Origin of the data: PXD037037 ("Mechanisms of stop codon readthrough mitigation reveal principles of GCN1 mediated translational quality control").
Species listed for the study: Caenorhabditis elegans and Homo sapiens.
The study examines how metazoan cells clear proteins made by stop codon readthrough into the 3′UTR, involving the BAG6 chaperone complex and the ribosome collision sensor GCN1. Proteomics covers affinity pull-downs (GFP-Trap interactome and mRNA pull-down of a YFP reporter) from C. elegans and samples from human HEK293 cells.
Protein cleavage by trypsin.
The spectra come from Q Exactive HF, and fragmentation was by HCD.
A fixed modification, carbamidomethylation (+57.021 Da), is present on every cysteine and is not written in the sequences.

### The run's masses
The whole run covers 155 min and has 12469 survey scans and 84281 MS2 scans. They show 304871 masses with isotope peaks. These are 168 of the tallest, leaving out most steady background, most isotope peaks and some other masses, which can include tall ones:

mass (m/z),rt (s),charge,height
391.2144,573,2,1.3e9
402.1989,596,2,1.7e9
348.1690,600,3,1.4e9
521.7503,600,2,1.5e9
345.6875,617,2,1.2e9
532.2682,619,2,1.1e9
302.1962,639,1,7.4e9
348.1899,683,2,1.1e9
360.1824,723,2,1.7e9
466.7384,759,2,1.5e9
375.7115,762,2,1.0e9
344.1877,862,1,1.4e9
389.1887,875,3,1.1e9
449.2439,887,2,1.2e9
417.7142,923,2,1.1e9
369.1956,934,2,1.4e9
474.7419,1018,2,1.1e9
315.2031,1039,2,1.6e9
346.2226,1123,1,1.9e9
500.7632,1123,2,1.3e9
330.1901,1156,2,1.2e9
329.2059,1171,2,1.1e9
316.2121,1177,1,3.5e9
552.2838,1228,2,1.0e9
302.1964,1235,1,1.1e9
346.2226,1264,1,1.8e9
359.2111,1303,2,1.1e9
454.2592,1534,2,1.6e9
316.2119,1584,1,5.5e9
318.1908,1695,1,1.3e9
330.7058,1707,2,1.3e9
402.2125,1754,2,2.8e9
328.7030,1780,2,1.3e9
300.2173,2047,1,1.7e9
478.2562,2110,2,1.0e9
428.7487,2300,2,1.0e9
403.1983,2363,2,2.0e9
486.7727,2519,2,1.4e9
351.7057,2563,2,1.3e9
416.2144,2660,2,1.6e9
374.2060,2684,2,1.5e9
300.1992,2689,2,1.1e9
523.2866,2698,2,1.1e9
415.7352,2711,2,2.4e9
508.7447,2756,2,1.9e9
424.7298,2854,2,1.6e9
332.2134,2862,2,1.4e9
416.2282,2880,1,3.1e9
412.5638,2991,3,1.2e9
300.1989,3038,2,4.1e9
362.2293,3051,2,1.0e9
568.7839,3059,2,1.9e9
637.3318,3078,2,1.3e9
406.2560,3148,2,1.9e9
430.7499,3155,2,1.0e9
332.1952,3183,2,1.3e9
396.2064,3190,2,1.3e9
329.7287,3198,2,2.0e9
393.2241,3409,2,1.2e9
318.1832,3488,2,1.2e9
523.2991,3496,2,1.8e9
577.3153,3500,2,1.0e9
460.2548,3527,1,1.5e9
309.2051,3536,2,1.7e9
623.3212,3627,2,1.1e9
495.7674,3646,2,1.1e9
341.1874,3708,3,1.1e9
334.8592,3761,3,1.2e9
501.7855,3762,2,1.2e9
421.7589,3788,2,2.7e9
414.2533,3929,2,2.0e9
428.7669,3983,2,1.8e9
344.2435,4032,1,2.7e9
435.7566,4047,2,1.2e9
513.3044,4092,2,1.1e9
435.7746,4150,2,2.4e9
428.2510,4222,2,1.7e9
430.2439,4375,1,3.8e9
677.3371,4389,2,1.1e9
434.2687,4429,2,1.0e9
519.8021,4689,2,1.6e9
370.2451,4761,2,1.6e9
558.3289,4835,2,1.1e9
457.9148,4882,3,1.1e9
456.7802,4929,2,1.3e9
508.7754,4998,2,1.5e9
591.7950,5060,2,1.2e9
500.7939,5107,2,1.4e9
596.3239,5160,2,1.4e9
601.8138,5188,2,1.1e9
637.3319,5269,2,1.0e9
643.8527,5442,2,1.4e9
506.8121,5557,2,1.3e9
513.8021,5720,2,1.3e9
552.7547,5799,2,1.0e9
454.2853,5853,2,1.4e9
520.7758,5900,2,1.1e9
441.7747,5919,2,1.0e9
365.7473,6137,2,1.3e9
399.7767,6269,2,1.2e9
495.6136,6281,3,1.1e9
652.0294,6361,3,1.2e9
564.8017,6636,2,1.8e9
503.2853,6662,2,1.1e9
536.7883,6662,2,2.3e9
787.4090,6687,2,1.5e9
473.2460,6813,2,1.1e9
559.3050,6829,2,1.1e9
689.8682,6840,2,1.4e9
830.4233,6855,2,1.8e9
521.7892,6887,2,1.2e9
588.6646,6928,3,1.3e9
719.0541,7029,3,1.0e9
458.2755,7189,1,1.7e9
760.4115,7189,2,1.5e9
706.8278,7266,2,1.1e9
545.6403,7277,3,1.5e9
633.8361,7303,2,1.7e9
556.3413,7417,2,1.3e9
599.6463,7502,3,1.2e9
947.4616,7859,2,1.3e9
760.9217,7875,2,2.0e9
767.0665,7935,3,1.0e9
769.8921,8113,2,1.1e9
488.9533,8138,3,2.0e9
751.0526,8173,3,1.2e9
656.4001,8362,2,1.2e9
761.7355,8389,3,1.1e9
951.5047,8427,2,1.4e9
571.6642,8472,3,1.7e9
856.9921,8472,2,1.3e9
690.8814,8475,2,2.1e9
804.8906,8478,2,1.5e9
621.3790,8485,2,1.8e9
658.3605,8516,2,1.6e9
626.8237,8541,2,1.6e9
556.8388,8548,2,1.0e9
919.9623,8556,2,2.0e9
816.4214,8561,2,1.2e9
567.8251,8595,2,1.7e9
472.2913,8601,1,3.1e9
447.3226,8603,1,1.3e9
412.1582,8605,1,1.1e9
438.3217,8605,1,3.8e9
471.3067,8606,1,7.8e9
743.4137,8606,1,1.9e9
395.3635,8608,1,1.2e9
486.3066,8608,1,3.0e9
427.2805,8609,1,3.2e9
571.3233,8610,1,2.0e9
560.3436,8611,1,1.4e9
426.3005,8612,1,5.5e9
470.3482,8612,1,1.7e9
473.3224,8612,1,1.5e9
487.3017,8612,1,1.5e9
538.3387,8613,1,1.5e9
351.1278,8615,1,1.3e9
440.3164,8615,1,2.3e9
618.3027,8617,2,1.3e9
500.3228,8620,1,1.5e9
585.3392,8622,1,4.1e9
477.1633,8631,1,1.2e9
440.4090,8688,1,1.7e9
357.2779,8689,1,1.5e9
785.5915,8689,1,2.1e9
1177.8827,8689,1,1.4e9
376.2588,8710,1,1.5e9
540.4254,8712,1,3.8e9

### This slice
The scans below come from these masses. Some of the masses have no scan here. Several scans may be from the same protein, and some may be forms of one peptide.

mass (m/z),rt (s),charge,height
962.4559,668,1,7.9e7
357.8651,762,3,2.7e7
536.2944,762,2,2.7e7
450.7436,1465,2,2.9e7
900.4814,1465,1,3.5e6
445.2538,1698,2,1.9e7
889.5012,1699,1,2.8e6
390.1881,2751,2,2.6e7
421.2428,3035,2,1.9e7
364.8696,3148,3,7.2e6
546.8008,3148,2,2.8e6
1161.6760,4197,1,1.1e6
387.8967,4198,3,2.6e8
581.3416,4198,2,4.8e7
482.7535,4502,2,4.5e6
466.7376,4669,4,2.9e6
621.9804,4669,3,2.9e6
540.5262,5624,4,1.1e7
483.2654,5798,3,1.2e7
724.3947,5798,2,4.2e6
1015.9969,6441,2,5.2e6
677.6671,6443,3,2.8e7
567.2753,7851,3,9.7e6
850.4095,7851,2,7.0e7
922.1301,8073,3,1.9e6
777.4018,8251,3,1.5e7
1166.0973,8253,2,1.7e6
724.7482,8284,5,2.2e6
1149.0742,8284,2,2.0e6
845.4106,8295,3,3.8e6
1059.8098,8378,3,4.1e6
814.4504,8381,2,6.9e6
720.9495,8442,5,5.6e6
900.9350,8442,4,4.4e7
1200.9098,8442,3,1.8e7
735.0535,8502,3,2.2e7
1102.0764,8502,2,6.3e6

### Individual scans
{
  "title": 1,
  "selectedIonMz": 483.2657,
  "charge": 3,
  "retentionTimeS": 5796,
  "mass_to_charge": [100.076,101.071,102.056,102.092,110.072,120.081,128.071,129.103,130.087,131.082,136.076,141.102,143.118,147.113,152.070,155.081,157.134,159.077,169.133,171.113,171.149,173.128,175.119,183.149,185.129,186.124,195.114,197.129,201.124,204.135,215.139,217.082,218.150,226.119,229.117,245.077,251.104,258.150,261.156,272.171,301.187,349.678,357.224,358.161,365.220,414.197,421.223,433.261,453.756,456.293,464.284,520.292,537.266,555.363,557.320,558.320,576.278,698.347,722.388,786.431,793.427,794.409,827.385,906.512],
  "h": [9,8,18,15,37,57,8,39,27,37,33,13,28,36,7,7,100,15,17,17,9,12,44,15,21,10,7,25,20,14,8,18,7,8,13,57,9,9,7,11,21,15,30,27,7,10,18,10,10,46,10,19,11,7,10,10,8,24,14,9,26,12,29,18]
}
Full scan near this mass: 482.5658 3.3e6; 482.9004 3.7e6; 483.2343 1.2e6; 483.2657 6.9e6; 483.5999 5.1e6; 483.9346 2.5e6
What each peak is: 147.113 [y(1)]; 218.150 [y(2)]; 365.220 [y(3)]; 537.266 [y(5)]; 722.388 [y(7)]; 793.427 [y(8)]; 906.512 [y(9)]; 453.756 [y(9)++]; 185.129 [b(2)]; 129.103 [y(1)-H2O]; 130.087 [y(1)-NH3]; 201.124 [y(2)-NH3]; 157.134 [a(2)]; 358.161 [int. IDE]; 102.056 [immonium E]; 120.081 [immonium F]
Peptide: AIDEILAGKGDFAK (confident, 99%)

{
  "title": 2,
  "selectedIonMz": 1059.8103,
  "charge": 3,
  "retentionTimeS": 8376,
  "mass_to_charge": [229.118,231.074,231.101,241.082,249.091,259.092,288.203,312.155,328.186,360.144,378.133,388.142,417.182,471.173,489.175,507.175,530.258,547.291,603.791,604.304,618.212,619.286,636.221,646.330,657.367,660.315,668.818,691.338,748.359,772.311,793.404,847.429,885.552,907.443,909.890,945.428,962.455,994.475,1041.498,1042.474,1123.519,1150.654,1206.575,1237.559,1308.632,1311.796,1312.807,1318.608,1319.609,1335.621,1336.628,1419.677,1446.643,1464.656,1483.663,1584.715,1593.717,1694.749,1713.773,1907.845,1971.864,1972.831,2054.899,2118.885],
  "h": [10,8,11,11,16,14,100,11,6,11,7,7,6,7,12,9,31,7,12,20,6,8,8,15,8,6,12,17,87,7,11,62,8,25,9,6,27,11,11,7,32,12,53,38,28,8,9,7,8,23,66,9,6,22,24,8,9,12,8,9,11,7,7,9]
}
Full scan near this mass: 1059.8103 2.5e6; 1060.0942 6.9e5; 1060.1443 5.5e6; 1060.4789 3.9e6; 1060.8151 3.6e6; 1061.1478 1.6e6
What each peak is: 288.203 [y(2)]; 604.304 [y(6)]; 691.338 [y(7)]; 748.359 [y(8)]; 847.429 [y(9)]; 962.455 [y(10)]; 530.258 [y(11)++]; 1206.575 [y(12)]; 603.791 [y(12)++]; 1335.621 [y(13)]; 1464.656 [y(14)]; 1593.717 [y(15)]; 1694.749 [y(16)]; 2054.899 [y(19)]; 229.118 [b(2)]; 646.330 [b(5)]; 793.404 [b(6)]; 907.443 [b(7)]; 994.475 [b(8)]; 1123.519 [b(9)]; 1237.559 [b(10)]; 619.286 [b(10)++]; 1336.628 [b(11)]; 668.818 [b(11)++]; 1483.663 [b(12)]; 1584.715 [b(13)]; 945.428 [y(10)-NH3]; 1041.498 [y(11)-H2O]; 1042.474 [y(11)-NH3]; 1446.643 [y(14)-H2O]; 1318.608 [b(11)-H2O]; 1319.609 [b(11)-NH3]; 1907.845 [b(16)-CH4SO]; 1308.632 [a(11)]; 241.082 [int. EE-H2O]; 249.091 [int. M[+15.9949]T]; 259.092 [int. EE]; 312.155 [int. PDV]; 378.133 [int. M[+15.9949]TE]; 507.175 [int. M[+15.9949]TEE]
Peptide: DLFNRFNSENVM[+15.9949]TEEEFPDVGSGGSDLR (confident, 99%)

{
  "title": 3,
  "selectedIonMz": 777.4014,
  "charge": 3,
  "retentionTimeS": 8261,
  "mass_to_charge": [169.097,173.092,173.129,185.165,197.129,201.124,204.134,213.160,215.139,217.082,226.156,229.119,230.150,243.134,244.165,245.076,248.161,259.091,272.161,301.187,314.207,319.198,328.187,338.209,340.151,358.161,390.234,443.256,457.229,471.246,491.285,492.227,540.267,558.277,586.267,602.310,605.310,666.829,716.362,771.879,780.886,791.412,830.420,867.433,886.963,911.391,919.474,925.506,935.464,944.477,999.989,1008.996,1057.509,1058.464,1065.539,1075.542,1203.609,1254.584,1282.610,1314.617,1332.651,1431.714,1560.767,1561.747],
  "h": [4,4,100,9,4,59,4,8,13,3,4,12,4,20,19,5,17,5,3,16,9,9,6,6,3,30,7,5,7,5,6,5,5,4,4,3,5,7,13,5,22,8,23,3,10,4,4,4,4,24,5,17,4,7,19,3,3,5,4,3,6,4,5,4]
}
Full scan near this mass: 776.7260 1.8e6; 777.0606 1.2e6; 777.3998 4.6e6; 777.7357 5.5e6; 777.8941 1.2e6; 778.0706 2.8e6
What each peak is: 248.161 [y(2)]; 319.198 [y(3)]; 390.234 [y(4)]; 491.285 [y(5)]; 1075.542 [y(10)]; 1203.609 [y(11)]; 602.310 [y(11)++]; 1332.651 [y(12)]; 666.829 [y(12)++]; 1431.714 [y(13)]; 716.362 [y(13)++]; 1560.767 [y(14)]; 780.886 [y(14)++]; 830.420 [y(15)++]; 886.963 [y(16)++]; 944.477 [y(17)++]; 1008.996 [y(18)++]; 1065.539 [y(19)++]; 201.124 [b(2)]; 314.207 [b(3)]; 558.277 [b(5)]; 230.150 [y(2)-H2O]; 301.187 [y(3)-H2O]; 771.879 [y(14)-H2O++]; 935.464 [y(17)-H2O++]; 999.989 [y(18)-H2O++]; 540.267 [b(5)-H2O]; 173.129 [a(2)]; 173.092 [int. TA]; 185.165 [int. LV-CO]; 213.160 [int. LV]; 215.139 [int. LE-CO]; 217.082 [int. ED-CO]; 229.119 [int. DL]; 243.134 [int. LE]; 245.076 [int. ED]; 328.187 [int. DLV]; 340.151 [int. LED-H2O]; 358.161 [int. LED]; 457.229 [int. EDLV]; 471.246 [int. ILED]
Peptide: SILEDLVEVEQQRGNETAATK (confident, 99%)

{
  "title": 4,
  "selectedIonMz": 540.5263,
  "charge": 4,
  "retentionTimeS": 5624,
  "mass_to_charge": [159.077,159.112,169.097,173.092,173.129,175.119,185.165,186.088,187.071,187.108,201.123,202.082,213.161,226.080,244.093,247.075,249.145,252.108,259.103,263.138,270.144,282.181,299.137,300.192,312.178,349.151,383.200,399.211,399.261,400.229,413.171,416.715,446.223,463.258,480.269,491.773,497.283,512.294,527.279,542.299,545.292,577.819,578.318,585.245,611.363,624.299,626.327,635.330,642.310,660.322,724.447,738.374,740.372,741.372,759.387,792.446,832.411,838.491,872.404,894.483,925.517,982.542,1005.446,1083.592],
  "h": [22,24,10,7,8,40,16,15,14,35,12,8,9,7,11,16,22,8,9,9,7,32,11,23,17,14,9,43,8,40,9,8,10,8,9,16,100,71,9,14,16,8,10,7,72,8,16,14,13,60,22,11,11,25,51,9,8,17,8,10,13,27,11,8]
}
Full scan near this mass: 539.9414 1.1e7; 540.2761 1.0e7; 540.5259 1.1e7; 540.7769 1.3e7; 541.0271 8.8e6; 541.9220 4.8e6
What each peak is: 175.119 [y(1)]; 312.178 [y(2)]; 399.211 [y(3)]; 512.294 [y(4)]; 611.363 [y(5)]; 724.447 [y(6)]; 838.491 [y(7)]; 925.517 [y(8)]; 982.542 [y(9)]; 491.773 [y(9)++]; 1083.592 [y(10)]; 542.299 [y(10)++]; 577.819 [y(11)++]; 635.330 [y(12)++]; 446.223 [b(4)]; 545.292 [b(5)]; 660.322 [b(6)]; 759.387 [b(7)]; 1005.446 [b(9)]; 626.327 [y(12)-H2O++]; 527.279 [b(5)-H2O]; 642.310 [b(6)-H2O]; 741.372 [b(7)-H2O]; 159.077 [int. TG]; 159.112 [int. SV-CO]; 169.097 [int. SV-H2O]; 173.092 [int. AT]; 173.129 [int. LS-CO]; 185.165 [int. IV-CO]; 187.071 [int. DA]; 187.108 [int. SV]; 201.123 [int. LS]; 202.082 [int. SN]; 213.161 [int. IV]; 247.075 [int. MD]; 259.103 [int. GSN]; 282.181 [int. VLS-H2O]; 300.192 [int. VLS]; 578.318 [y(11)++ 13C]
Peptide: KTESVDVMDATGSNIVLSHR (confident, 99%)

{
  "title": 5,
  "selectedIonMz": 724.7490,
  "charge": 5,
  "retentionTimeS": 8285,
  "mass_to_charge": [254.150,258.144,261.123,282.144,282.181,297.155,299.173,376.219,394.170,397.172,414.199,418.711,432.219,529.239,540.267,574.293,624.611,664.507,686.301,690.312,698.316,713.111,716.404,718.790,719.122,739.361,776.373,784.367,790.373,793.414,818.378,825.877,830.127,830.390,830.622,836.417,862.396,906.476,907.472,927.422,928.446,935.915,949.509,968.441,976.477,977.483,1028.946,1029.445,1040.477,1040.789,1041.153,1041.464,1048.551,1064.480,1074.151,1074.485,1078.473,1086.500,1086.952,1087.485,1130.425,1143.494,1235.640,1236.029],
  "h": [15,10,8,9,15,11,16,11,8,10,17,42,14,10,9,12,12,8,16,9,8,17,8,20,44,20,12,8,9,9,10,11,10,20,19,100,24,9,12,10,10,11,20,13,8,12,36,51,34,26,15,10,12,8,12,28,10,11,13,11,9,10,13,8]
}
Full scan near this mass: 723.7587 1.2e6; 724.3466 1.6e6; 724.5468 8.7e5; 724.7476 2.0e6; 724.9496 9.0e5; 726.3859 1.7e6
What each peak is: 540.267 [y(4)]; 739.361 [y(7)]; 836.417 [y(8)]; 418.711 [y(8)++]; 949.509 [y(9)]; 299.173 [b(3)]; 414.199 [b(4)]; 258.144 [y(2)-H2O]; 297.155 [y(5)-H2O++]; 282.144 [b(3)-NH3]; 397.172 [b(4)-NH3]
Peptide: ANLDPSAFVVYQGHHGDAGAEM[+15.9949]ADVVLPGAAYTEK with an M+3 precursor (tentative, 45%) or ANLDP[+15.9949]SAFVVYQGHHGDAGAEMADVVLPGAAYTEK with an M+3 precursor (doubtful, 5%)
The doubt is over which residue is modified.

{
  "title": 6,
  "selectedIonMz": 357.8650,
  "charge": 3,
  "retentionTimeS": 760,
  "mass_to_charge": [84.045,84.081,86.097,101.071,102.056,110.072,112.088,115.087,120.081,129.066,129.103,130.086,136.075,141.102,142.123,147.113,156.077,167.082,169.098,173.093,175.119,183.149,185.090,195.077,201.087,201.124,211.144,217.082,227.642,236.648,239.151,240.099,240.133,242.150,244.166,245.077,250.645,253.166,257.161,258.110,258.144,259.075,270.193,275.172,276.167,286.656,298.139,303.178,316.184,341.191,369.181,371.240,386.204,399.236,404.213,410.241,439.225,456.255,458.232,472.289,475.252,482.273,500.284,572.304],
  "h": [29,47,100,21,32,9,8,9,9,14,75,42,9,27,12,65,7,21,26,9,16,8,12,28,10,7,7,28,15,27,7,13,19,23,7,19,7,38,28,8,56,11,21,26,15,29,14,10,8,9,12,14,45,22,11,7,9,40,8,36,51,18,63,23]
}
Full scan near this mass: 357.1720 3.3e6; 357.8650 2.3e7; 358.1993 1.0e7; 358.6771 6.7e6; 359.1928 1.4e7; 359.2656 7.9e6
What each peak is: 147.113 [y(1)]; 275.172 [y(2)]; 404.213 [y(3)]; 475.252 [y(4)]; 572.304 [y(5)]; 286.656 [y(5)++]; 270.193 [b(2)]; 399.236 [b(3)]; 500.284 [b(4)]; 250.645 [b(4)++]; 129.103 [y(1)-H2O]; 130.086 [y(1)-NH3]; 257.161 [y(2)-H2O]; 258.144 [y(2)-NH3]; 386.204 [y(3)-H2O]; 253.166 [b(2)-NH3]; 482.273 [b(4)-H2O]; 371.240 [a(3)]; 472.289 [a(4)]; 141.102 [int. PA-CO]; 169.098 [int. PA]; 173.093 [int. AE-CO]; 201.087 [int. AE]; 240.099 [int. EQ-H2O]; 258.110 [int. EQ]; 298.139 [int. PAE]; 84.045 [immonium E-H2O]; 84.081 [immonium K-NH3]; 86.097 [immonium L/I]; 101.071 [immonium Q]; 102.056 [immonium E]; 112.088 [immonium R-NH3]
Peptide: LRETPAEQK (confident, 99%)

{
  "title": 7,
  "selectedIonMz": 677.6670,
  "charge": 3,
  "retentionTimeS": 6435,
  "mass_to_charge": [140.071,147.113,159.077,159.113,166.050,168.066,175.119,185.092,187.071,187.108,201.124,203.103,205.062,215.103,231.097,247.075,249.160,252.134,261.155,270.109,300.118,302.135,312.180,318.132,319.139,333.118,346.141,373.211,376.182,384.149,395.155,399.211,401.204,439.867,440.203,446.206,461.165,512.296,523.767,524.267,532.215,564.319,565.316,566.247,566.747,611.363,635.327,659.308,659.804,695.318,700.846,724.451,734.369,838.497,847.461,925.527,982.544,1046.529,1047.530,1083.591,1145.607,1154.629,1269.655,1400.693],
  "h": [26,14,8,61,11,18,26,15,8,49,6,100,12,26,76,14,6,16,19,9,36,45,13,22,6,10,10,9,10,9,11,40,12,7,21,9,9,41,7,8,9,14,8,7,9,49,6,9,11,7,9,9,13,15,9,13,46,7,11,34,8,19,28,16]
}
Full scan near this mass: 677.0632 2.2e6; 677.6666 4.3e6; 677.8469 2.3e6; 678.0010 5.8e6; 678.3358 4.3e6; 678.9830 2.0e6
Against scan 4, this peptide measures about 128.10 Da lighter. The peaks in common include scan 4's y(4), y(5), y(6), y(7), y(8), y(9), y(10) and y(12)++. Moved by the same mass: scan 4's b(4) to 318.132 (b(3) here).
What each peak is: 175.119 [y(1)]; 312.180 [y(2)]; 399.211 [y(3)]; 512.296 [y(4)]; 611.363 [y(5)]; 724.451 [y(6)]; 838.497 [y(7)]; 925.527 [y(8)]; 982.544 [y(9)]; 1083.591 [y(10)]; 1154.629 [y(11)]; 1269.655 [y(12)]; 635.327 [y(12)++]; 1400.693 [y(13)]; 700.846 [y(13)++]; 231.097 [b(2)]; 318.132 [b(3)]; 300.118 [b(3)-H2O]; 203.103 [a(2)]; 159.077 [int. TG]; 159.113 [int. SV-CO]; 187.071 [int. DA]; 187.108 [int. SV]; 201.124 [int. LS]; 215.103 [int. VD]; 247.075 [int. MD]; 302.135 [int. SVD]; 346.141 [int. DVM]; 401.204 [int. SVDV]
Peptide: TESVDVMDATGSNIVLSHR (confident, 99%)

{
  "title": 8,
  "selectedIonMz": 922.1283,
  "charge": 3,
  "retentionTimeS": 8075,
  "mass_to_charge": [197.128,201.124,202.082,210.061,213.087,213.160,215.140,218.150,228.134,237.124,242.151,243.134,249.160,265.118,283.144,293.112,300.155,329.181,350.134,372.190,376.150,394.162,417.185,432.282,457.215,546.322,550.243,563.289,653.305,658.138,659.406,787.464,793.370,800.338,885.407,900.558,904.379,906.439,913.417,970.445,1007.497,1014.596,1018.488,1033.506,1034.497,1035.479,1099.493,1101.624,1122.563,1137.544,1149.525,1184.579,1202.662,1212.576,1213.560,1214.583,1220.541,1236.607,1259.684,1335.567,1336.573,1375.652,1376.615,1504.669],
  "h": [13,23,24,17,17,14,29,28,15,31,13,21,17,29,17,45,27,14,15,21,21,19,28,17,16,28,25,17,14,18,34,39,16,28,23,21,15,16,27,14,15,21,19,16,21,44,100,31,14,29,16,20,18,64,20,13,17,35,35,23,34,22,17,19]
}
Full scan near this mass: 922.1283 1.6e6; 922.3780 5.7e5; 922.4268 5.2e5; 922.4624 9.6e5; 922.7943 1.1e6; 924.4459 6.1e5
What each peak is: 218.150 [y(2)]; 432.282 [y(4)]; 546.322 [y(5)]; 659.406 [y(6)]; 787.464 [y(7)]; 900.558 [y(8)]; 1014.596 [y(9)]; 1101.624 [y(10)]; 1202.662 [y(11)]; 1259.684 [y(12)]; 653.305 [b(5)]; 800.338 [b(6)]; 913.417 [b(7)]; 457.215 [b(7)++]; 970.445 [b(8)]; 1099.493 [b(9)]; 550.243 [b(9)++]; 1212.576 [b(10)]; 1375.652 [b(11)]; 1504.669 [b(12)]; 201.124 [y(2)-NH3]; 906.439 [b(8)-CH4SO]; 283.144 [a(2)]; 1184.579 [a(10)]; 197.128 [int. TI-H2O]; 202.082 [int. SN]; 215.140 [int. TI]; 228.134 [int. NI]; 242.151 [int. IQ]; 243.134 [int. EI]; 265.118 [int. YE-CO]; 293.112 [int. YE]; 300.155 [int. IGE]; 329.181 [int. LNT]; 350.134 [int. YEG]
Peptide: FYRDAM[+15.9949]IGEIYEGTSNIQLNTIAK with an M+1 precursor (confident, 99%)

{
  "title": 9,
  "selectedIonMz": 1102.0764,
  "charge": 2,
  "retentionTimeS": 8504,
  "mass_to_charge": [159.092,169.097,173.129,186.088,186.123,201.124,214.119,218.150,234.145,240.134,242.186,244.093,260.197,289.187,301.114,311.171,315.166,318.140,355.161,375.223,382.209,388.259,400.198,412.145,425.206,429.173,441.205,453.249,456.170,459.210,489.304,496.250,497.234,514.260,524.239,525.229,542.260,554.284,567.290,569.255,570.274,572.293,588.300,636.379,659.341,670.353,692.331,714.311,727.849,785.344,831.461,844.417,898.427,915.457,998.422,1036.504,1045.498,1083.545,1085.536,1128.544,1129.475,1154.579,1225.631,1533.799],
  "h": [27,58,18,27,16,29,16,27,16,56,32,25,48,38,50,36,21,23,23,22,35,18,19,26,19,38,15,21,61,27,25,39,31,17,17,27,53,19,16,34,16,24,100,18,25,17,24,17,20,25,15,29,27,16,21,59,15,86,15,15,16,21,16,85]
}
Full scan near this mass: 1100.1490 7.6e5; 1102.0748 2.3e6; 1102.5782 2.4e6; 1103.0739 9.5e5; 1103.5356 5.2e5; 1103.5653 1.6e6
What each peak is: 218.150 [y(2)]; 289.187 [y(3)]; 388.259 [y(4)]; 489.304 [y(5)]; 636.379 [y(6)]; 1533.799 [y(14)]; 244.093 [b(3)]; 301.114 [b(4)]; 429.173 [b(5)]; 542.260 [b(6)]; 670.353 [b(7)]; 692.331 [b(13)++]; 727.849 [b(14)++]; 201.124 [y(2)-NH3]; 412.145 [b(5)-NH3]; 525.229 [b(6)-NH3]; 554.284 [b(11)-H2O++]; 514.260 [a(6)]; 714.311 [int. PATWEE]; 159.092 [immonium W]
Peptide: GADGQLKPATWEEALFTVAAK (confident, 99%)

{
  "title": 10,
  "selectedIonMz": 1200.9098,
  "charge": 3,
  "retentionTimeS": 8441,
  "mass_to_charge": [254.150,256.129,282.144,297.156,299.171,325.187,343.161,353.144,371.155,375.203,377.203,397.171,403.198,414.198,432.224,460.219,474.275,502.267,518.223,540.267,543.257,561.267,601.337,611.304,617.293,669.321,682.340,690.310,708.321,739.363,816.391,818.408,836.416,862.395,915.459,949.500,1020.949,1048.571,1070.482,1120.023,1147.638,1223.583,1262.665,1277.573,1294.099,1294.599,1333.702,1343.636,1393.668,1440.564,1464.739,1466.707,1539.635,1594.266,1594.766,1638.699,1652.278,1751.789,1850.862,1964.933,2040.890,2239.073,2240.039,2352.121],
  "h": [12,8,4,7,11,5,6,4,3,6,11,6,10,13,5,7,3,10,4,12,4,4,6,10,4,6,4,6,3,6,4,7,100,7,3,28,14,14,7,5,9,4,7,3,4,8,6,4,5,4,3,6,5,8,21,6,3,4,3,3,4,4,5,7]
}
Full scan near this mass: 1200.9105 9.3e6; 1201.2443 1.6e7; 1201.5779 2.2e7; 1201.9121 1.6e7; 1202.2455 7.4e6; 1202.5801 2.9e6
What each peak is: 377.203 [y(3)]; 540.267 [y(4)]; 611.304 [y(5)]; 682.340 [y(6)]; 739.363 [y(7)]; 836.416 [y(8)]; 949.500 [y(9)]; 1048.571 [y(10)]; 1147.638 [y(11)]; 1262.665 [y(12)]; 1333.702 [y(13)]; 1464.739 [y(14)]; 1964.933 [y(20)]; 1120.023 [y(22)++]; 1294.099 [y(25)++]; 1343.636 [y(26)++]; 1466.707 [y(28)++]; 1594.266 [y(31)++]; 299.171 [b(3)]; 414.198 [b(4)]; 669.321 [b(7)]; 816.391 [b(8)]; 915.459 [b(9)]; 818.408 [y(8)-H2O]; 282.144 [b(3)-NH3]; 397.171 [b(4)-NH3]; 256.129 [int. PSA]; 297.156 [int. PGAA]; 343.161 [int. NLD]; 371.155 [int. DPSA]; 403.198 [int. PSAF]; 460.219 [int. PGAAY]; 502.267 [int. PSAFV]; 561.267 [int. PGAAYT]; 601.337 [int. PSAFVV]; 1294.599 [y(25)++ 13C]; 1594.766 [y(31)++ 13C]
Peptide: ANLDPSAFVVYQGHHGDAGAEMADVVLPGAAYTEK (confident, 99%)

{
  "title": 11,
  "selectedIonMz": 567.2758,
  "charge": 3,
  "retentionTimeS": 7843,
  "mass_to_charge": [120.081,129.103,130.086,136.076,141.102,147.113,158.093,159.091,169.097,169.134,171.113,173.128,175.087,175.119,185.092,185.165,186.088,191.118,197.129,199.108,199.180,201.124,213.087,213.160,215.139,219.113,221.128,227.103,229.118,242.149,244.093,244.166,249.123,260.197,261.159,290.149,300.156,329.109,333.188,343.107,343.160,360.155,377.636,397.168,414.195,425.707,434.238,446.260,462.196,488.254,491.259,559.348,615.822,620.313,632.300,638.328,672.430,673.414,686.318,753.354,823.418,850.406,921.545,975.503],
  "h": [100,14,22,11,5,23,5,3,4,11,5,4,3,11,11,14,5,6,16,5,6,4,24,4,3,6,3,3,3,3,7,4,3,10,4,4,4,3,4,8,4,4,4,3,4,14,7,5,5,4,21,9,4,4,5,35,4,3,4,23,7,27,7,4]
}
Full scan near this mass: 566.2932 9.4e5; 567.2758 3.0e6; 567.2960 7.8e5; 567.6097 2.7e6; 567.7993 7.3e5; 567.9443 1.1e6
What each peak is: 175.119 [y(1)]; 333.188 [y(3)]; 434.238 [y(4)]; 491.259 [y(5)]; 638.328 [y(6)]; 753.354 [y(7)]; 425.707 [y(8)++]; 219.113 [b(2)]; 462.196 [b(4)]; 632.300 [b(6)]; 850.406 [b(8)]; 158.093 [y(1)-NH3]; 620.313 [y(6)-H2O]; 686.318 [b(7)-NH3]; 191.118 [a(2)]; 171.113 [int. VA]; 185.092 [int. PD-CO]; 186.088 [int. AN]; 201.124 [int. EV-CO]; 213.087 [int. PD]; 229.118 [int. EV]; 242.149 [int. VAA]; 244.093 [int. NE]; 290.149 [int. AAF]; 300.156 [int. EVA]; 343.160 [int. NEV]; 360.155 [int. FPD]; 120.081 [immonium F]
Peptide: FANEVAAFPDFGTTGR (confident, 99%)

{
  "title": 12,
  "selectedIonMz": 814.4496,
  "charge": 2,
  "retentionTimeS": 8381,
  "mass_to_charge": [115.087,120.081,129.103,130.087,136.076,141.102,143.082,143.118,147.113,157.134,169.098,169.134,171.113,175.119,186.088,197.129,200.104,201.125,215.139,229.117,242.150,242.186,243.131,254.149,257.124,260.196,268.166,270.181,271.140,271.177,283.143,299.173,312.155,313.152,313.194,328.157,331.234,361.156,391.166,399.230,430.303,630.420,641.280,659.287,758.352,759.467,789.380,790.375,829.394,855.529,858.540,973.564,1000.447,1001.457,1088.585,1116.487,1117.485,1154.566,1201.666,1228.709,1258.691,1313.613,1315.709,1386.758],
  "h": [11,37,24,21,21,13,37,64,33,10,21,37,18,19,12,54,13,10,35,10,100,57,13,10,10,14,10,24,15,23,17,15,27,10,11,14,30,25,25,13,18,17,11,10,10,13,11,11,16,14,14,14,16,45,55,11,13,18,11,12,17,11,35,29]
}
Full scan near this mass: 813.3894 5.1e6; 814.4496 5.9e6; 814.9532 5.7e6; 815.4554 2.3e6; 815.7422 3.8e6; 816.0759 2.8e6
What each peak is: 147.113 [y(1)]; 260.196 [y(2)]; 331.234 [y(3)]; 430.303 [y(4)]; 630.420 [y(6)]; 759.467 [y(7)]; 973.564 [y(9)]; 1088.585 [y(10)]; 1201.666 [y(11)]; 1258.691 [y(12)]; 1315.709 [y(13)]; 1386.758 [y(14)]; 143.082 [b(2)]; 242.150 [b(3)]; 129.103 [y(1)-H2O]; 130.087 [y(1)-NH3]; 242.186 [y(2)-H2O]; 115.087 [a(2)]; 186.088 [int. AGG]; 299.173 [int. AVAG]
Peptide: AAVAGGLN[+0.9840]DVESLVALK (confident, 99%)

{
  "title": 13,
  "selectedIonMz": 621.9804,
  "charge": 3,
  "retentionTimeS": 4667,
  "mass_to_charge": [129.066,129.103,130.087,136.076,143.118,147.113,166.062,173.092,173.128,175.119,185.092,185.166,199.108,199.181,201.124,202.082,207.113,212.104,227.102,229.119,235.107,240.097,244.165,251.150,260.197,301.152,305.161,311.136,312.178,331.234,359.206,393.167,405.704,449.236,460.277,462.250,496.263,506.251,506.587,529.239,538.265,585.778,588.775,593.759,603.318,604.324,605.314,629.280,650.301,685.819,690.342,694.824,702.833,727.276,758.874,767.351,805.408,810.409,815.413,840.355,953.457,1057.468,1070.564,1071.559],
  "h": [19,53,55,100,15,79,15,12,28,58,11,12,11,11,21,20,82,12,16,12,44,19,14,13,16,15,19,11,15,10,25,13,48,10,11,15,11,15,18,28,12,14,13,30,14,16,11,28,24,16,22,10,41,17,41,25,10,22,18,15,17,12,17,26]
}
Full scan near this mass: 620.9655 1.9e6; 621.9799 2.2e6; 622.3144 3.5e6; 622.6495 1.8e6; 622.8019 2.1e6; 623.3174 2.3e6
What each peak is: 147.113 [y(1)]; 260.197 [y(2)]; 331.234 [y(3)]; 460.277 [y(4)]; 690.342 [y(11)++]; 758.874 [y(12)++]; 506.251 [y(12)+++]; 815.413 [y(13)++]; 235.107 [b(2)]; 588.775 [b(9)++]; 702.833 [b(11)++]; 767.351 [b(12)++]; 129.103 [y(1)-H2O]; 130.087 [y(1)-NH3]; 207.113 [a(2)]; 529.239 [int. RQDE]; 136.076 [immonium Y]; 506.587 [y(12)+++ 13C]
Peptide: AYIHYRQDELDEAIK (confident, 99%)

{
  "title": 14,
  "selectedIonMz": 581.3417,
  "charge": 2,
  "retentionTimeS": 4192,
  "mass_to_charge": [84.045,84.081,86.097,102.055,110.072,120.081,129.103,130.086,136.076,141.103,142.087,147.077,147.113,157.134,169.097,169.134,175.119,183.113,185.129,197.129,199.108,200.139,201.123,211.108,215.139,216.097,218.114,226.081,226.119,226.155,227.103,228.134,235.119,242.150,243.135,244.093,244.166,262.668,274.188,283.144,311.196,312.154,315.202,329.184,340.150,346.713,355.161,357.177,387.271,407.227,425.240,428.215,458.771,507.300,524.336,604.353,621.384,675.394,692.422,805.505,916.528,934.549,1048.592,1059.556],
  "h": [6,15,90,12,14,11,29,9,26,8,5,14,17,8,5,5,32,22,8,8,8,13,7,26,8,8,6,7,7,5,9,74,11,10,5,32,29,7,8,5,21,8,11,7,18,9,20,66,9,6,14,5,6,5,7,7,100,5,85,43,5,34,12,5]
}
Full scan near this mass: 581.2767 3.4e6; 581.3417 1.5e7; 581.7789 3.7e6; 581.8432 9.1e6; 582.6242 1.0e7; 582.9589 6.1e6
What each peak is: 175.119 [y(1)]; 274.188 [y(2)]; 387.271 [y(3)]; 524.336 [y(4)]; 621.384 [y(5)]; 311.196 [y(5)++]; 692.422 [y(6)]; 346.713 [y(6)++]; 805.505 [y(7)]; 934.549 [y(8)]; 1048.592 [y(9)]; 228.134 [b(2)]; 357.177 [b(3)]; 507.300 [y(4)-NH3]; 604.353 [y(5)-NH3]; 675.394 [y(6)-NH3]; 458.771 [y(8)-H2O++]; 211.108 [b(2)-NH3]; 340.150 [b(3)-NH3]; 200.139 [a(2)]; 329.184 [a(3)]; 141.103 [int. AP-CO]; 157.134 [int. IA-CO]; 169.097 [int. AP]; 185.129 [int. IA]; 215.139 [int. EI-CO]; 216.097 [int. NE-CO]; 226.081 [int. NE-H2O]; 235.119 [int. PH]; 243.135 [int. EI]; 244.093 [int. NE]; 428.215 [int. NEIA]; 84.045 [immonium E-H2O]; 86.097 [immonium L/I]; 102.055 [immonium E]; 110.072 [immonium H]
Peptide: LNEIAPHLVR (confident, 99%)

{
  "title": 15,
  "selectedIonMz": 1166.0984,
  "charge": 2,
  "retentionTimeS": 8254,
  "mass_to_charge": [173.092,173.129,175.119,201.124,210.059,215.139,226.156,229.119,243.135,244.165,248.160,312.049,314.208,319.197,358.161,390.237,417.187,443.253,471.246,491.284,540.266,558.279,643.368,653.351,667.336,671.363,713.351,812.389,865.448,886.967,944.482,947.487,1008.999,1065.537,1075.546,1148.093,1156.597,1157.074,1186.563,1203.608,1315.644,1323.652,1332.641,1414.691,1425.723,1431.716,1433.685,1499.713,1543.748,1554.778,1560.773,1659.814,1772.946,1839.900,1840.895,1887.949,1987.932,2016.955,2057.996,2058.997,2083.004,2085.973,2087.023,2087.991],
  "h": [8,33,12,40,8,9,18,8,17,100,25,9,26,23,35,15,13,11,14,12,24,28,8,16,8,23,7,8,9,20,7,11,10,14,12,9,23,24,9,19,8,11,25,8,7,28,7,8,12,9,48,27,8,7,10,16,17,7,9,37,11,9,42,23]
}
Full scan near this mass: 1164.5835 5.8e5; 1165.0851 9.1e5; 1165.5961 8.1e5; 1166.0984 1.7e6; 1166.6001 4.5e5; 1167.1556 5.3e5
What each peak is: 248.160 [y(2)]; 319.197 [y(3)]; 390.237 [y(4)]; 491.284 [y(5)]; 947.487 [y(9)]; 1075.546 [y(10)]; 1203.608 [y(11)]; 1332.641 [y(12)]; 1431.716 [y(13)]; 1560.773 [y(14)]; 1659.814 [y(15)]; 1772.946 [y(16)]; 886.967 [y(16)++]; 1887.949 [y(17)]; 944.482 [y(17)++]; 2016.955 [y(18)]; 1008.999 [y(18)++]; 1065.537 [y(19)++]; 201.124 [b(2)]; 314.208 [b(3)]; 443.253 [b(4)]; 558.279 [b(5)]; 671.363 [b(6)]; 1839.900 [b(16)]; 2083.004 [b(19)]; 1186.563 [y(11)-NH3]; 1315.644 [y(12)-NH3]; 1414.691 [y(13)-NH3]; 1543.748 [y(14)-NH3]; 540.266 [b(5)-H2O]; 653.351 [b(6)-H2O]; 173.129 [a(2)]; 643.368 [a(6)]; 1156.597 [parent-H2O++]; 1157.074 [parent-NH3++]; 173.092 [int. TA]; 215.139 [int. LE-CO]; 229.119 [int. DL]; 243.135 [int. LE]; 358.161 [int. LED]; 471.246 [int. ILED]; 1840.895 [b(16) 13C]
Peptide: SILEDLVEVEQQRGNETAATK with an M+1 precursor (confident, 99%)

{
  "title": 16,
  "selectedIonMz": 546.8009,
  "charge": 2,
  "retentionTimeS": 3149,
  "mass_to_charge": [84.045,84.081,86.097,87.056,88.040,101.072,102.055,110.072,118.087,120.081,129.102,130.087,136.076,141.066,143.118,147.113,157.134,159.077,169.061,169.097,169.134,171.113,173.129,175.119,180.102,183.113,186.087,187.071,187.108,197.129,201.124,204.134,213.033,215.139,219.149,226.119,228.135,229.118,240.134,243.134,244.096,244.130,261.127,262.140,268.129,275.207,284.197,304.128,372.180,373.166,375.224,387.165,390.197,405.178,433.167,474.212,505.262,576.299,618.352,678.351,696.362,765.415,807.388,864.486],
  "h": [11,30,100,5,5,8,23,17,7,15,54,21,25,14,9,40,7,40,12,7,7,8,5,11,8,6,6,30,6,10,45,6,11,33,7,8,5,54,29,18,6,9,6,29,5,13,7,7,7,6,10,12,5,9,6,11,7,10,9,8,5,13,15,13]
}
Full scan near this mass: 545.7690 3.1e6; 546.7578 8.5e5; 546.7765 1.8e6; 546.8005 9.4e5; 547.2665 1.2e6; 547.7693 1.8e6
What each peak is: 147.113 [y(1)]; 275.207 [y(2)]; 505.262 [y(4)]; 618.352 [y(5)]; 765.415 [y(6)]; 864.486 [y(7)]; 229.118 [b(2)]; 129.102 [y(1)-H2O]; 130.087 [y(1)-NH3]; 244.130 [y(4)-H2O++]; 201.124 [a(2)]; 84.045 [immonium E-H2O]; 84.081 [immonium K-NH3]; 86.097 [immonium L/I]; 88.040 [immonium D]; 102.055 [immonium E]; 120.081 [immonium F]
Peptide: VEVFIDDKK (confident, 99%)

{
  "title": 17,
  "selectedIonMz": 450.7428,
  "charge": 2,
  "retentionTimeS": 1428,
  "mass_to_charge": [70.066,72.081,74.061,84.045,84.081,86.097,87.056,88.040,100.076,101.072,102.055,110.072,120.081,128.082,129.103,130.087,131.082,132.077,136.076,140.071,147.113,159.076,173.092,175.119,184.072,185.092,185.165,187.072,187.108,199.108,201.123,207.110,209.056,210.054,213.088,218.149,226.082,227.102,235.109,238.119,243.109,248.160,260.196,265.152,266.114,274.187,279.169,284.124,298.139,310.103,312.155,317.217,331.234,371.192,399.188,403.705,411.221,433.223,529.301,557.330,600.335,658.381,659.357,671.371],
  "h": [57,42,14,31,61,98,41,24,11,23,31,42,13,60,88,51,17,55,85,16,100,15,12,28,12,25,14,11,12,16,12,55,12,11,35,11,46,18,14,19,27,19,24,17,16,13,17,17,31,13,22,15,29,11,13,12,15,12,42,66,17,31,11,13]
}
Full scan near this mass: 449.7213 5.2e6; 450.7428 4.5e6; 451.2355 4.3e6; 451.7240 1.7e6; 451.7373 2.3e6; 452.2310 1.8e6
What each peak is: 147.113 [y(1)]; 260.196 [y(2)]; 331.234 [y(3)]; 557.330 [y(5)]; 279.169 [y(5)++]; 658.381 [y(6)]; 243.109 [b(2)]; 129.103 [y(1)-H2O]; 130.087 [y(1)-NH3]; 226.082 [b(2)-NH3]; 87.056 [a(1)]; 298.139 [int. PEA]; 399.188 [int. TPEA]; 411.221 [int. PEAL]; 70.066 [immonium P]; 74.061 [immonium T]; 84.045 [immonium E-H2O]; 84.081 [immonium K-NH3]; 86.097 [immonium L/I]; 101.072 [immonium Q]; 102.055 [immonium E]
Peptide: NQTPEALK (confident, 98%)

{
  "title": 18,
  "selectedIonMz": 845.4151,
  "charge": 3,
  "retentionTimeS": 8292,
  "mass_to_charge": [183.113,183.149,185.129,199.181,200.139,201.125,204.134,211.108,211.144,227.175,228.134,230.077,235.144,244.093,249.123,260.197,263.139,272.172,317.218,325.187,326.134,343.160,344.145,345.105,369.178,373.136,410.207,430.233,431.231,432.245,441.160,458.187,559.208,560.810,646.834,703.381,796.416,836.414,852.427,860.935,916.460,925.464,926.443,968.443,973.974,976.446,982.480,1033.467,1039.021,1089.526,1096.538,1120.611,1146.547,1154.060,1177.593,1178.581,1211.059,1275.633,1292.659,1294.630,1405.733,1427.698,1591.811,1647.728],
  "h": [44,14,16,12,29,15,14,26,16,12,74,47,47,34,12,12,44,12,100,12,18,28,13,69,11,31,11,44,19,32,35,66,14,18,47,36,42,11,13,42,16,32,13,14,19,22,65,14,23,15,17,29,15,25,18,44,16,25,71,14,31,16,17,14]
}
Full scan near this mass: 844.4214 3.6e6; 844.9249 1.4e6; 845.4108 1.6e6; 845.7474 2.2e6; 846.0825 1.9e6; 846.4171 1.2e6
What each peak is: 260.197 [y(2)]; 317.218 [y(3)]; 432.245 [y(4)]; 1120.611 [y(10)]; 560.810 [y(10)++]; 1292.659 [y(12)]; 646.834 [y(12)++]; 1405.733 [y(13)]; 703.381 [y(13)++]; 1591.811 [y(14)]; 796.416 [y(14)++]; 860.935 [y(15)++]; 925.464 [y(16)++]; 982.480 [y(17)++]; 1039.021 [y(18)++]; 1096.538 [y(19)++]; 1154.060 [y(20)++]; 1211.059 [y(21)++]; 228.134 [b(2)]; 343.160 [b(3)]; 458.187 [b(4)]; 1275.633 [y(12)-NH3]; 852.427 [y(15)-NH3++]; 916.460 [y(16)-H2O++]; 973.974 [y(17)-NH3++]; 211.108 [b(2)-NH3]; 326.134 [b(3)-NH3]; 441.160 [b(4)-NH3]; 200.139 [a(2)]; 230.077 [int. ND]; 244.093 [int. NE]; 344.145 [int. DDI]; 345.105 [int. NDD]; 373.136 [int. NEE]
Peptide: INDDINEEWIGDQSRFAVDGLK (confident, 99%)

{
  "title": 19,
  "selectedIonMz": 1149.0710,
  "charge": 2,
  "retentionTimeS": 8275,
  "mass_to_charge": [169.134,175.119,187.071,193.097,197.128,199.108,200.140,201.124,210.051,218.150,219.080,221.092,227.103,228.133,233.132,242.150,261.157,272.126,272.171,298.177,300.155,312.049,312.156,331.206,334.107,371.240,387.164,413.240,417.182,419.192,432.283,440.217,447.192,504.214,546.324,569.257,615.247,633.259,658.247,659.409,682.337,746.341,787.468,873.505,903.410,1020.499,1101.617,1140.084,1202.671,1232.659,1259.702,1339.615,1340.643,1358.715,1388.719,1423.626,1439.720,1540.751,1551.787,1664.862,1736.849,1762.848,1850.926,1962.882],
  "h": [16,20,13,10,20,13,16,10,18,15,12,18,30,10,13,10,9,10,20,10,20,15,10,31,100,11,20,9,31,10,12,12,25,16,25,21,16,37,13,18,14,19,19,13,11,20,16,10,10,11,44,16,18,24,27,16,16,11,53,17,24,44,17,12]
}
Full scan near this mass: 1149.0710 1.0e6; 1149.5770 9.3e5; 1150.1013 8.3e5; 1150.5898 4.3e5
What each peak is: 218.150 [y(2)]; 432.283 [y(4)]; 546.324 [y(5)]; 659.409 [y(6)]; 787.468 [y(7)]; 1101.617 [y(10)]; 1202.671 [y(11)]; 1259.702 [y(12)]; 1388.719 [y(13)]; 1551.787 [y(14)]; 1664.862 [y(15)]; 1850.926 [y(17)]; 187.071 [b(2)]; 334.107 [b(3)]; 447.192 [b(4)]; 504.214 [b(5)]; 633.259 [b(6)]; 746.341 [b(7)]; 200.140 [y(2)-H2O]; 201.124 [y(2)-NH3]; 440.217 [b(5)-CH4SO]; 569.257 [b(6)-CH4SO]; 615.247 [b(6)-H2O]; 682.337 [b(7)-CH4SO]; 1140.084 [parent-H2O++]; 219.080 [int. AM[+15.9949]]; 228.133 [int. NI]; 242.150 [int. IQ]; 300.155 [int. IGE]; 413.240 [int. IGEI]
Peptide: DAM[+15.9949]IGEIYEGTSNIQLNTIAK (confident, 99%)

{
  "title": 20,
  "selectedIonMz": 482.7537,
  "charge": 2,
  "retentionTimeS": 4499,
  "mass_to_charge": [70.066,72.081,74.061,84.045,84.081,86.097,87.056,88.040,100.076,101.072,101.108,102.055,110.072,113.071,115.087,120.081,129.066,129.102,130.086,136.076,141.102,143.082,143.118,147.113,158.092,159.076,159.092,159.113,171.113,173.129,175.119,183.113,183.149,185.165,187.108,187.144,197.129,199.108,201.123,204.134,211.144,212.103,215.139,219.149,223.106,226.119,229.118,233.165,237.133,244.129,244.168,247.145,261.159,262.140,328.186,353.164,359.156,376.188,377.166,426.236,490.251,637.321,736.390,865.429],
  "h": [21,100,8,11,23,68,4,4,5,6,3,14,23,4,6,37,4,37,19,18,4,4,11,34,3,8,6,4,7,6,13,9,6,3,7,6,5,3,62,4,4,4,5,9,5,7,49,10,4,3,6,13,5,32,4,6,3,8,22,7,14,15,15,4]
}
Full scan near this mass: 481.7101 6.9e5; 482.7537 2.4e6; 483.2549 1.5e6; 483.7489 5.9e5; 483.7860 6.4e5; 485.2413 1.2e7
Against scan 16, this peptide measures about 128.09 Da lighter. The peaks in common include that scan's b(2) and y(1). Moved by the same mass: that scan's y(4) to 377.166 (y(3) here), y(5) to 490.251 (y(4) here), y(6) to 637.321 (y(5) here), y(7) to 736.390 (y(6) here).
What each peak is: 147.113 [y(1)]; 262.140 [y(2)]; 377.166 [y(3)]; 490.251 [y(4)]; 637.321 [y(5)]; 736.390 [y(6)]; 865.429 [y(7)]; 229.118 [b(2)]; 328.186 [b(3)]; 129.102 [y(1)-H2O]; 130.086 [y(1)-NH3]; 244.129 [y(2)-H2O]; 359.156 [y(3)-H2O]; 201.123 [a(2)]; 219.149 [int. VF-CO]; 233.165 [int. FI-CO]; 247.145 [int. VF]; 261.159 [int. FI]; 376.188 [int. EVF]; 72.081 [immonium V]; 84.045 [immonium E-H2O]; 84.081 [immonium K-NH3]; 86.097 [immonium L/I]; 88.040 [immonium D]; 101.108 [immonium K]; 102.055 [immonium E]; 120.081 [immonium F]
Peptide: VEVFIDDK (confident, 99%)

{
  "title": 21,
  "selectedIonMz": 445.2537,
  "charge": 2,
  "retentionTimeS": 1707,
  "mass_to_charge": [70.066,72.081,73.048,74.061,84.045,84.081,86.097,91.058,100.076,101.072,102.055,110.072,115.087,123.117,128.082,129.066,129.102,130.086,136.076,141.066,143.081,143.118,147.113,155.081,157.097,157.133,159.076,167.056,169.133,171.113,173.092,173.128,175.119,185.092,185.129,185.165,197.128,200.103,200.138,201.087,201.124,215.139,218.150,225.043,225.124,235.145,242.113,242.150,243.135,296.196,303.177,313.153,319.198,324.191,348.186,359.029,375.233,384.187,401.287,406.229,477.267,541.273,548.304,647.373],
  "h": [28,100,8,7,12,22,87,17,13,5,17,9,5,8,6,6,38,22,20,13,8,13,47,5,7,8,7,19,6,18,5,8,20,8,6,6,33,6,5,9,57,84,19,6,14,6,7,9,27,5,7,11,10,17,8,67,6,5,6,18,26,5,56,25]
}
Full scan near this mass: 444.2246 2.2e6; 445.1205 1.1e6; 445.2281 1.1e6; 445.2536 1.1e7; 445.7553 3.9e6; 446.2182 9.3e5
What each peak is: 147.113 [y(1)]; 218.150 [y(2)]; 319.198 [y(3)]; 406.229 [y(4)]; 477.267 [y(5)]; 548.304 [y(6)]; 647.373 [y(7)]; 324.191 [y(7)++]; 243.135 [b(2)]; 129.102 [y(1)-H2O]; 130.086 [y(1)-NH3]; 200.138 [y(2)-H2O]; 201.124 [y(2)-NH3]; 225.124 [b(2)-H2O]; 102.055 [a(1)]; 215.139 [a(2)]; 115.087 [int. AA-CO]; 141.066 [int. AS-H2O]; 143.081 [int. AA]; 143.118 [int. VA-CO]; 155.081 [int. TA-H2O]; 159.076 [int. AS]; 171.113 [int. VA]; 173.092 [int. TA]; 242.150 [int. VAA]; 72.081 [immonium V]; 74.061 [immonium T]; 84.045 [immonium E-H2O]; 84.081 [immonium K-NH3]; 86.097 [immonium L/I]
Peptide: ELVAASTAK (confident, 99%)

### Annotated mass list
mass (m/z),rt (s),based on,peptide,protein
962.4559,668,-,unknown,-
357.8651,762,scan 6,LRETPAEQK,nuo-5
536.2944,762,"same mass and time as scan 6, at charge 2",LRETPAEQK,nuo-5
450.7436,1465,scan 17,NQTPEALK,srpa-72
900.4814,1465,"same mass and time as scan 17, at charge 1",NQTPEALK,srpa-72
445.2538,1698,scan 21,ELVAASTAK,srpa-72
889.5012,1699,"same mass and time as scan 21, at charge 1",ELVAASTAK,srpa-72
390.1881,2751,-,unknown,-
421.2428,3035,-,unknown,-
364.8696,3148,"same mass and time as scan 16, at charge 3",VEVFIDDKK,nuo-5
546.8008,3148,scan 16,VEVFIDDKK,nuo-5
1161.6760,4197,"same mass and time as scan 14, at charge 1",LNEIAPHLVR,nuo-5
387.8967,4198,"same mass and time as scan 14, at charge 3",LNEIAPHLVR,nuo-5
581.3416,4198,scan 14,LNEIAPHLVR,nuo-5
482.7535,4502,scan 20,VEVFIDDK,nuo-5
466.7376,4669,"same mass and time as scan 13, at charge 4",AYIHYRQDELDEAIK,srpa-72
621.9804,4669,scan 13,AYIHYRQDELDEAIK,srpa-72
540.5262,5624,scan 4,KTESVDVMDATGSNIVLSHR,nuo-5
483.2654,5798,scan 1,AIDEILAGKGDFAK,nuo-5
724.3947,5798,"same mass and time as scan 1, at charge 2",AIDEILAGKGDFAK,nuo-5
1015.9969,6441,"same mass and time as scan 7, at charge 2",TESVDVMDATGSNIVLSHR,nuo-5
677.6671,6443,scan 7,TESVDVMDATGSNIVLSHR,nuo-5
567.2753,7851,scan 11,FANEVAAFPDFGTTGR,nuo-5
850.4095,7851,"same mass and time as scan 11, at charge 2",FANEVAAFPDFGTTGR,nuo-5
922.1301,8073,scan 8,FYRDAM[+15.9949]IGEIYEGTSNIQLNTIAK with an M+1 precursor,acdh-1
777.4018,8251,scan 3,SILEDLVEVEQQRGNETAATK,srpa-72
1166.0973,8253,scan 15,SILEDLVEVEQQRGNETAATK with an M+1 precursor,srpa-72
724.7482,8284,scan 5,ANLDPSAFVVYQGHHGDAGAEM[+15.9949]ADVVLPGAAYTEK with an M+3 precursor (only a guess),"nuo-5, if the peptide is right"
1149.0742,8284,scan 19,DAM[+15.9949]IGEIYEGTSNIQLNTIAK,acdh-1
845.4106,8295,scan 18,INDDINEEWIGDQSRFAVDGLK,nuo-5
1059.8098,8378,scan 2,DLFNRFNSENVM[+15.9949]TEEEFPDVGSGGSDLR,nuo-5
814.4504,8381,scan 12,AAVAGGLN[+0.9840]DVESLVALK,nuo-5
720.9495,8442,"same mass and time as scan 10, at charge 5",ANLDPSAFVVYQGHHGDAGAEMADVVLPGAAYTEK,nuo-5
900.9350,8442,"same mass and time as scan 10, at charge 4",ANLDPSAFVVYQGHHGDAGAEMADVVLPGAAYTEK,nuo-5
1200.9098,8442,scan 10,ANLDPSAFVVYQGHHGDAGAEMADVVLPGAAYTEK,nuo-5
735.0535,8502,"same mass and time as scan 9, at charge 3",GADGQLKPATWEEALFTVAAK,nuo-5
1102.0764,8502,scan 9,GADGQLKPATWEEALFTVAAK,nuo-5

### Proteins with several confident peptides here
- Scans 1, 2, 4, 6, 7, 9, 10, 11, 12, 14, 16, 18 and 20: 13 peptides of NADH-ubiquinone oxidoreductase 75 kDa subunit, mitochondrial (nuo-5, Q9N4Y8). These scans cover residues 32-40, 188-203, 250-269, 280-301, 312-386, 455-468, 558-592 and 646-655 of its 729 residues. Scan 5 may belong here too.
- Scans 3, 13, 15, 17 and 21: 4 peptides of Signal recognition particle subunit SRP72 (srpa-72, P91240). These scans cover residues 82-96 and 413-450 of its 635 residues.
- Scans 8 and 19: 2 peptides of Short/branched chain specific acyl-CoA dehydrogenase, mitochondrial (acdh-1, H2KZG6). These scans cover residues 394-417 of its 427 residues.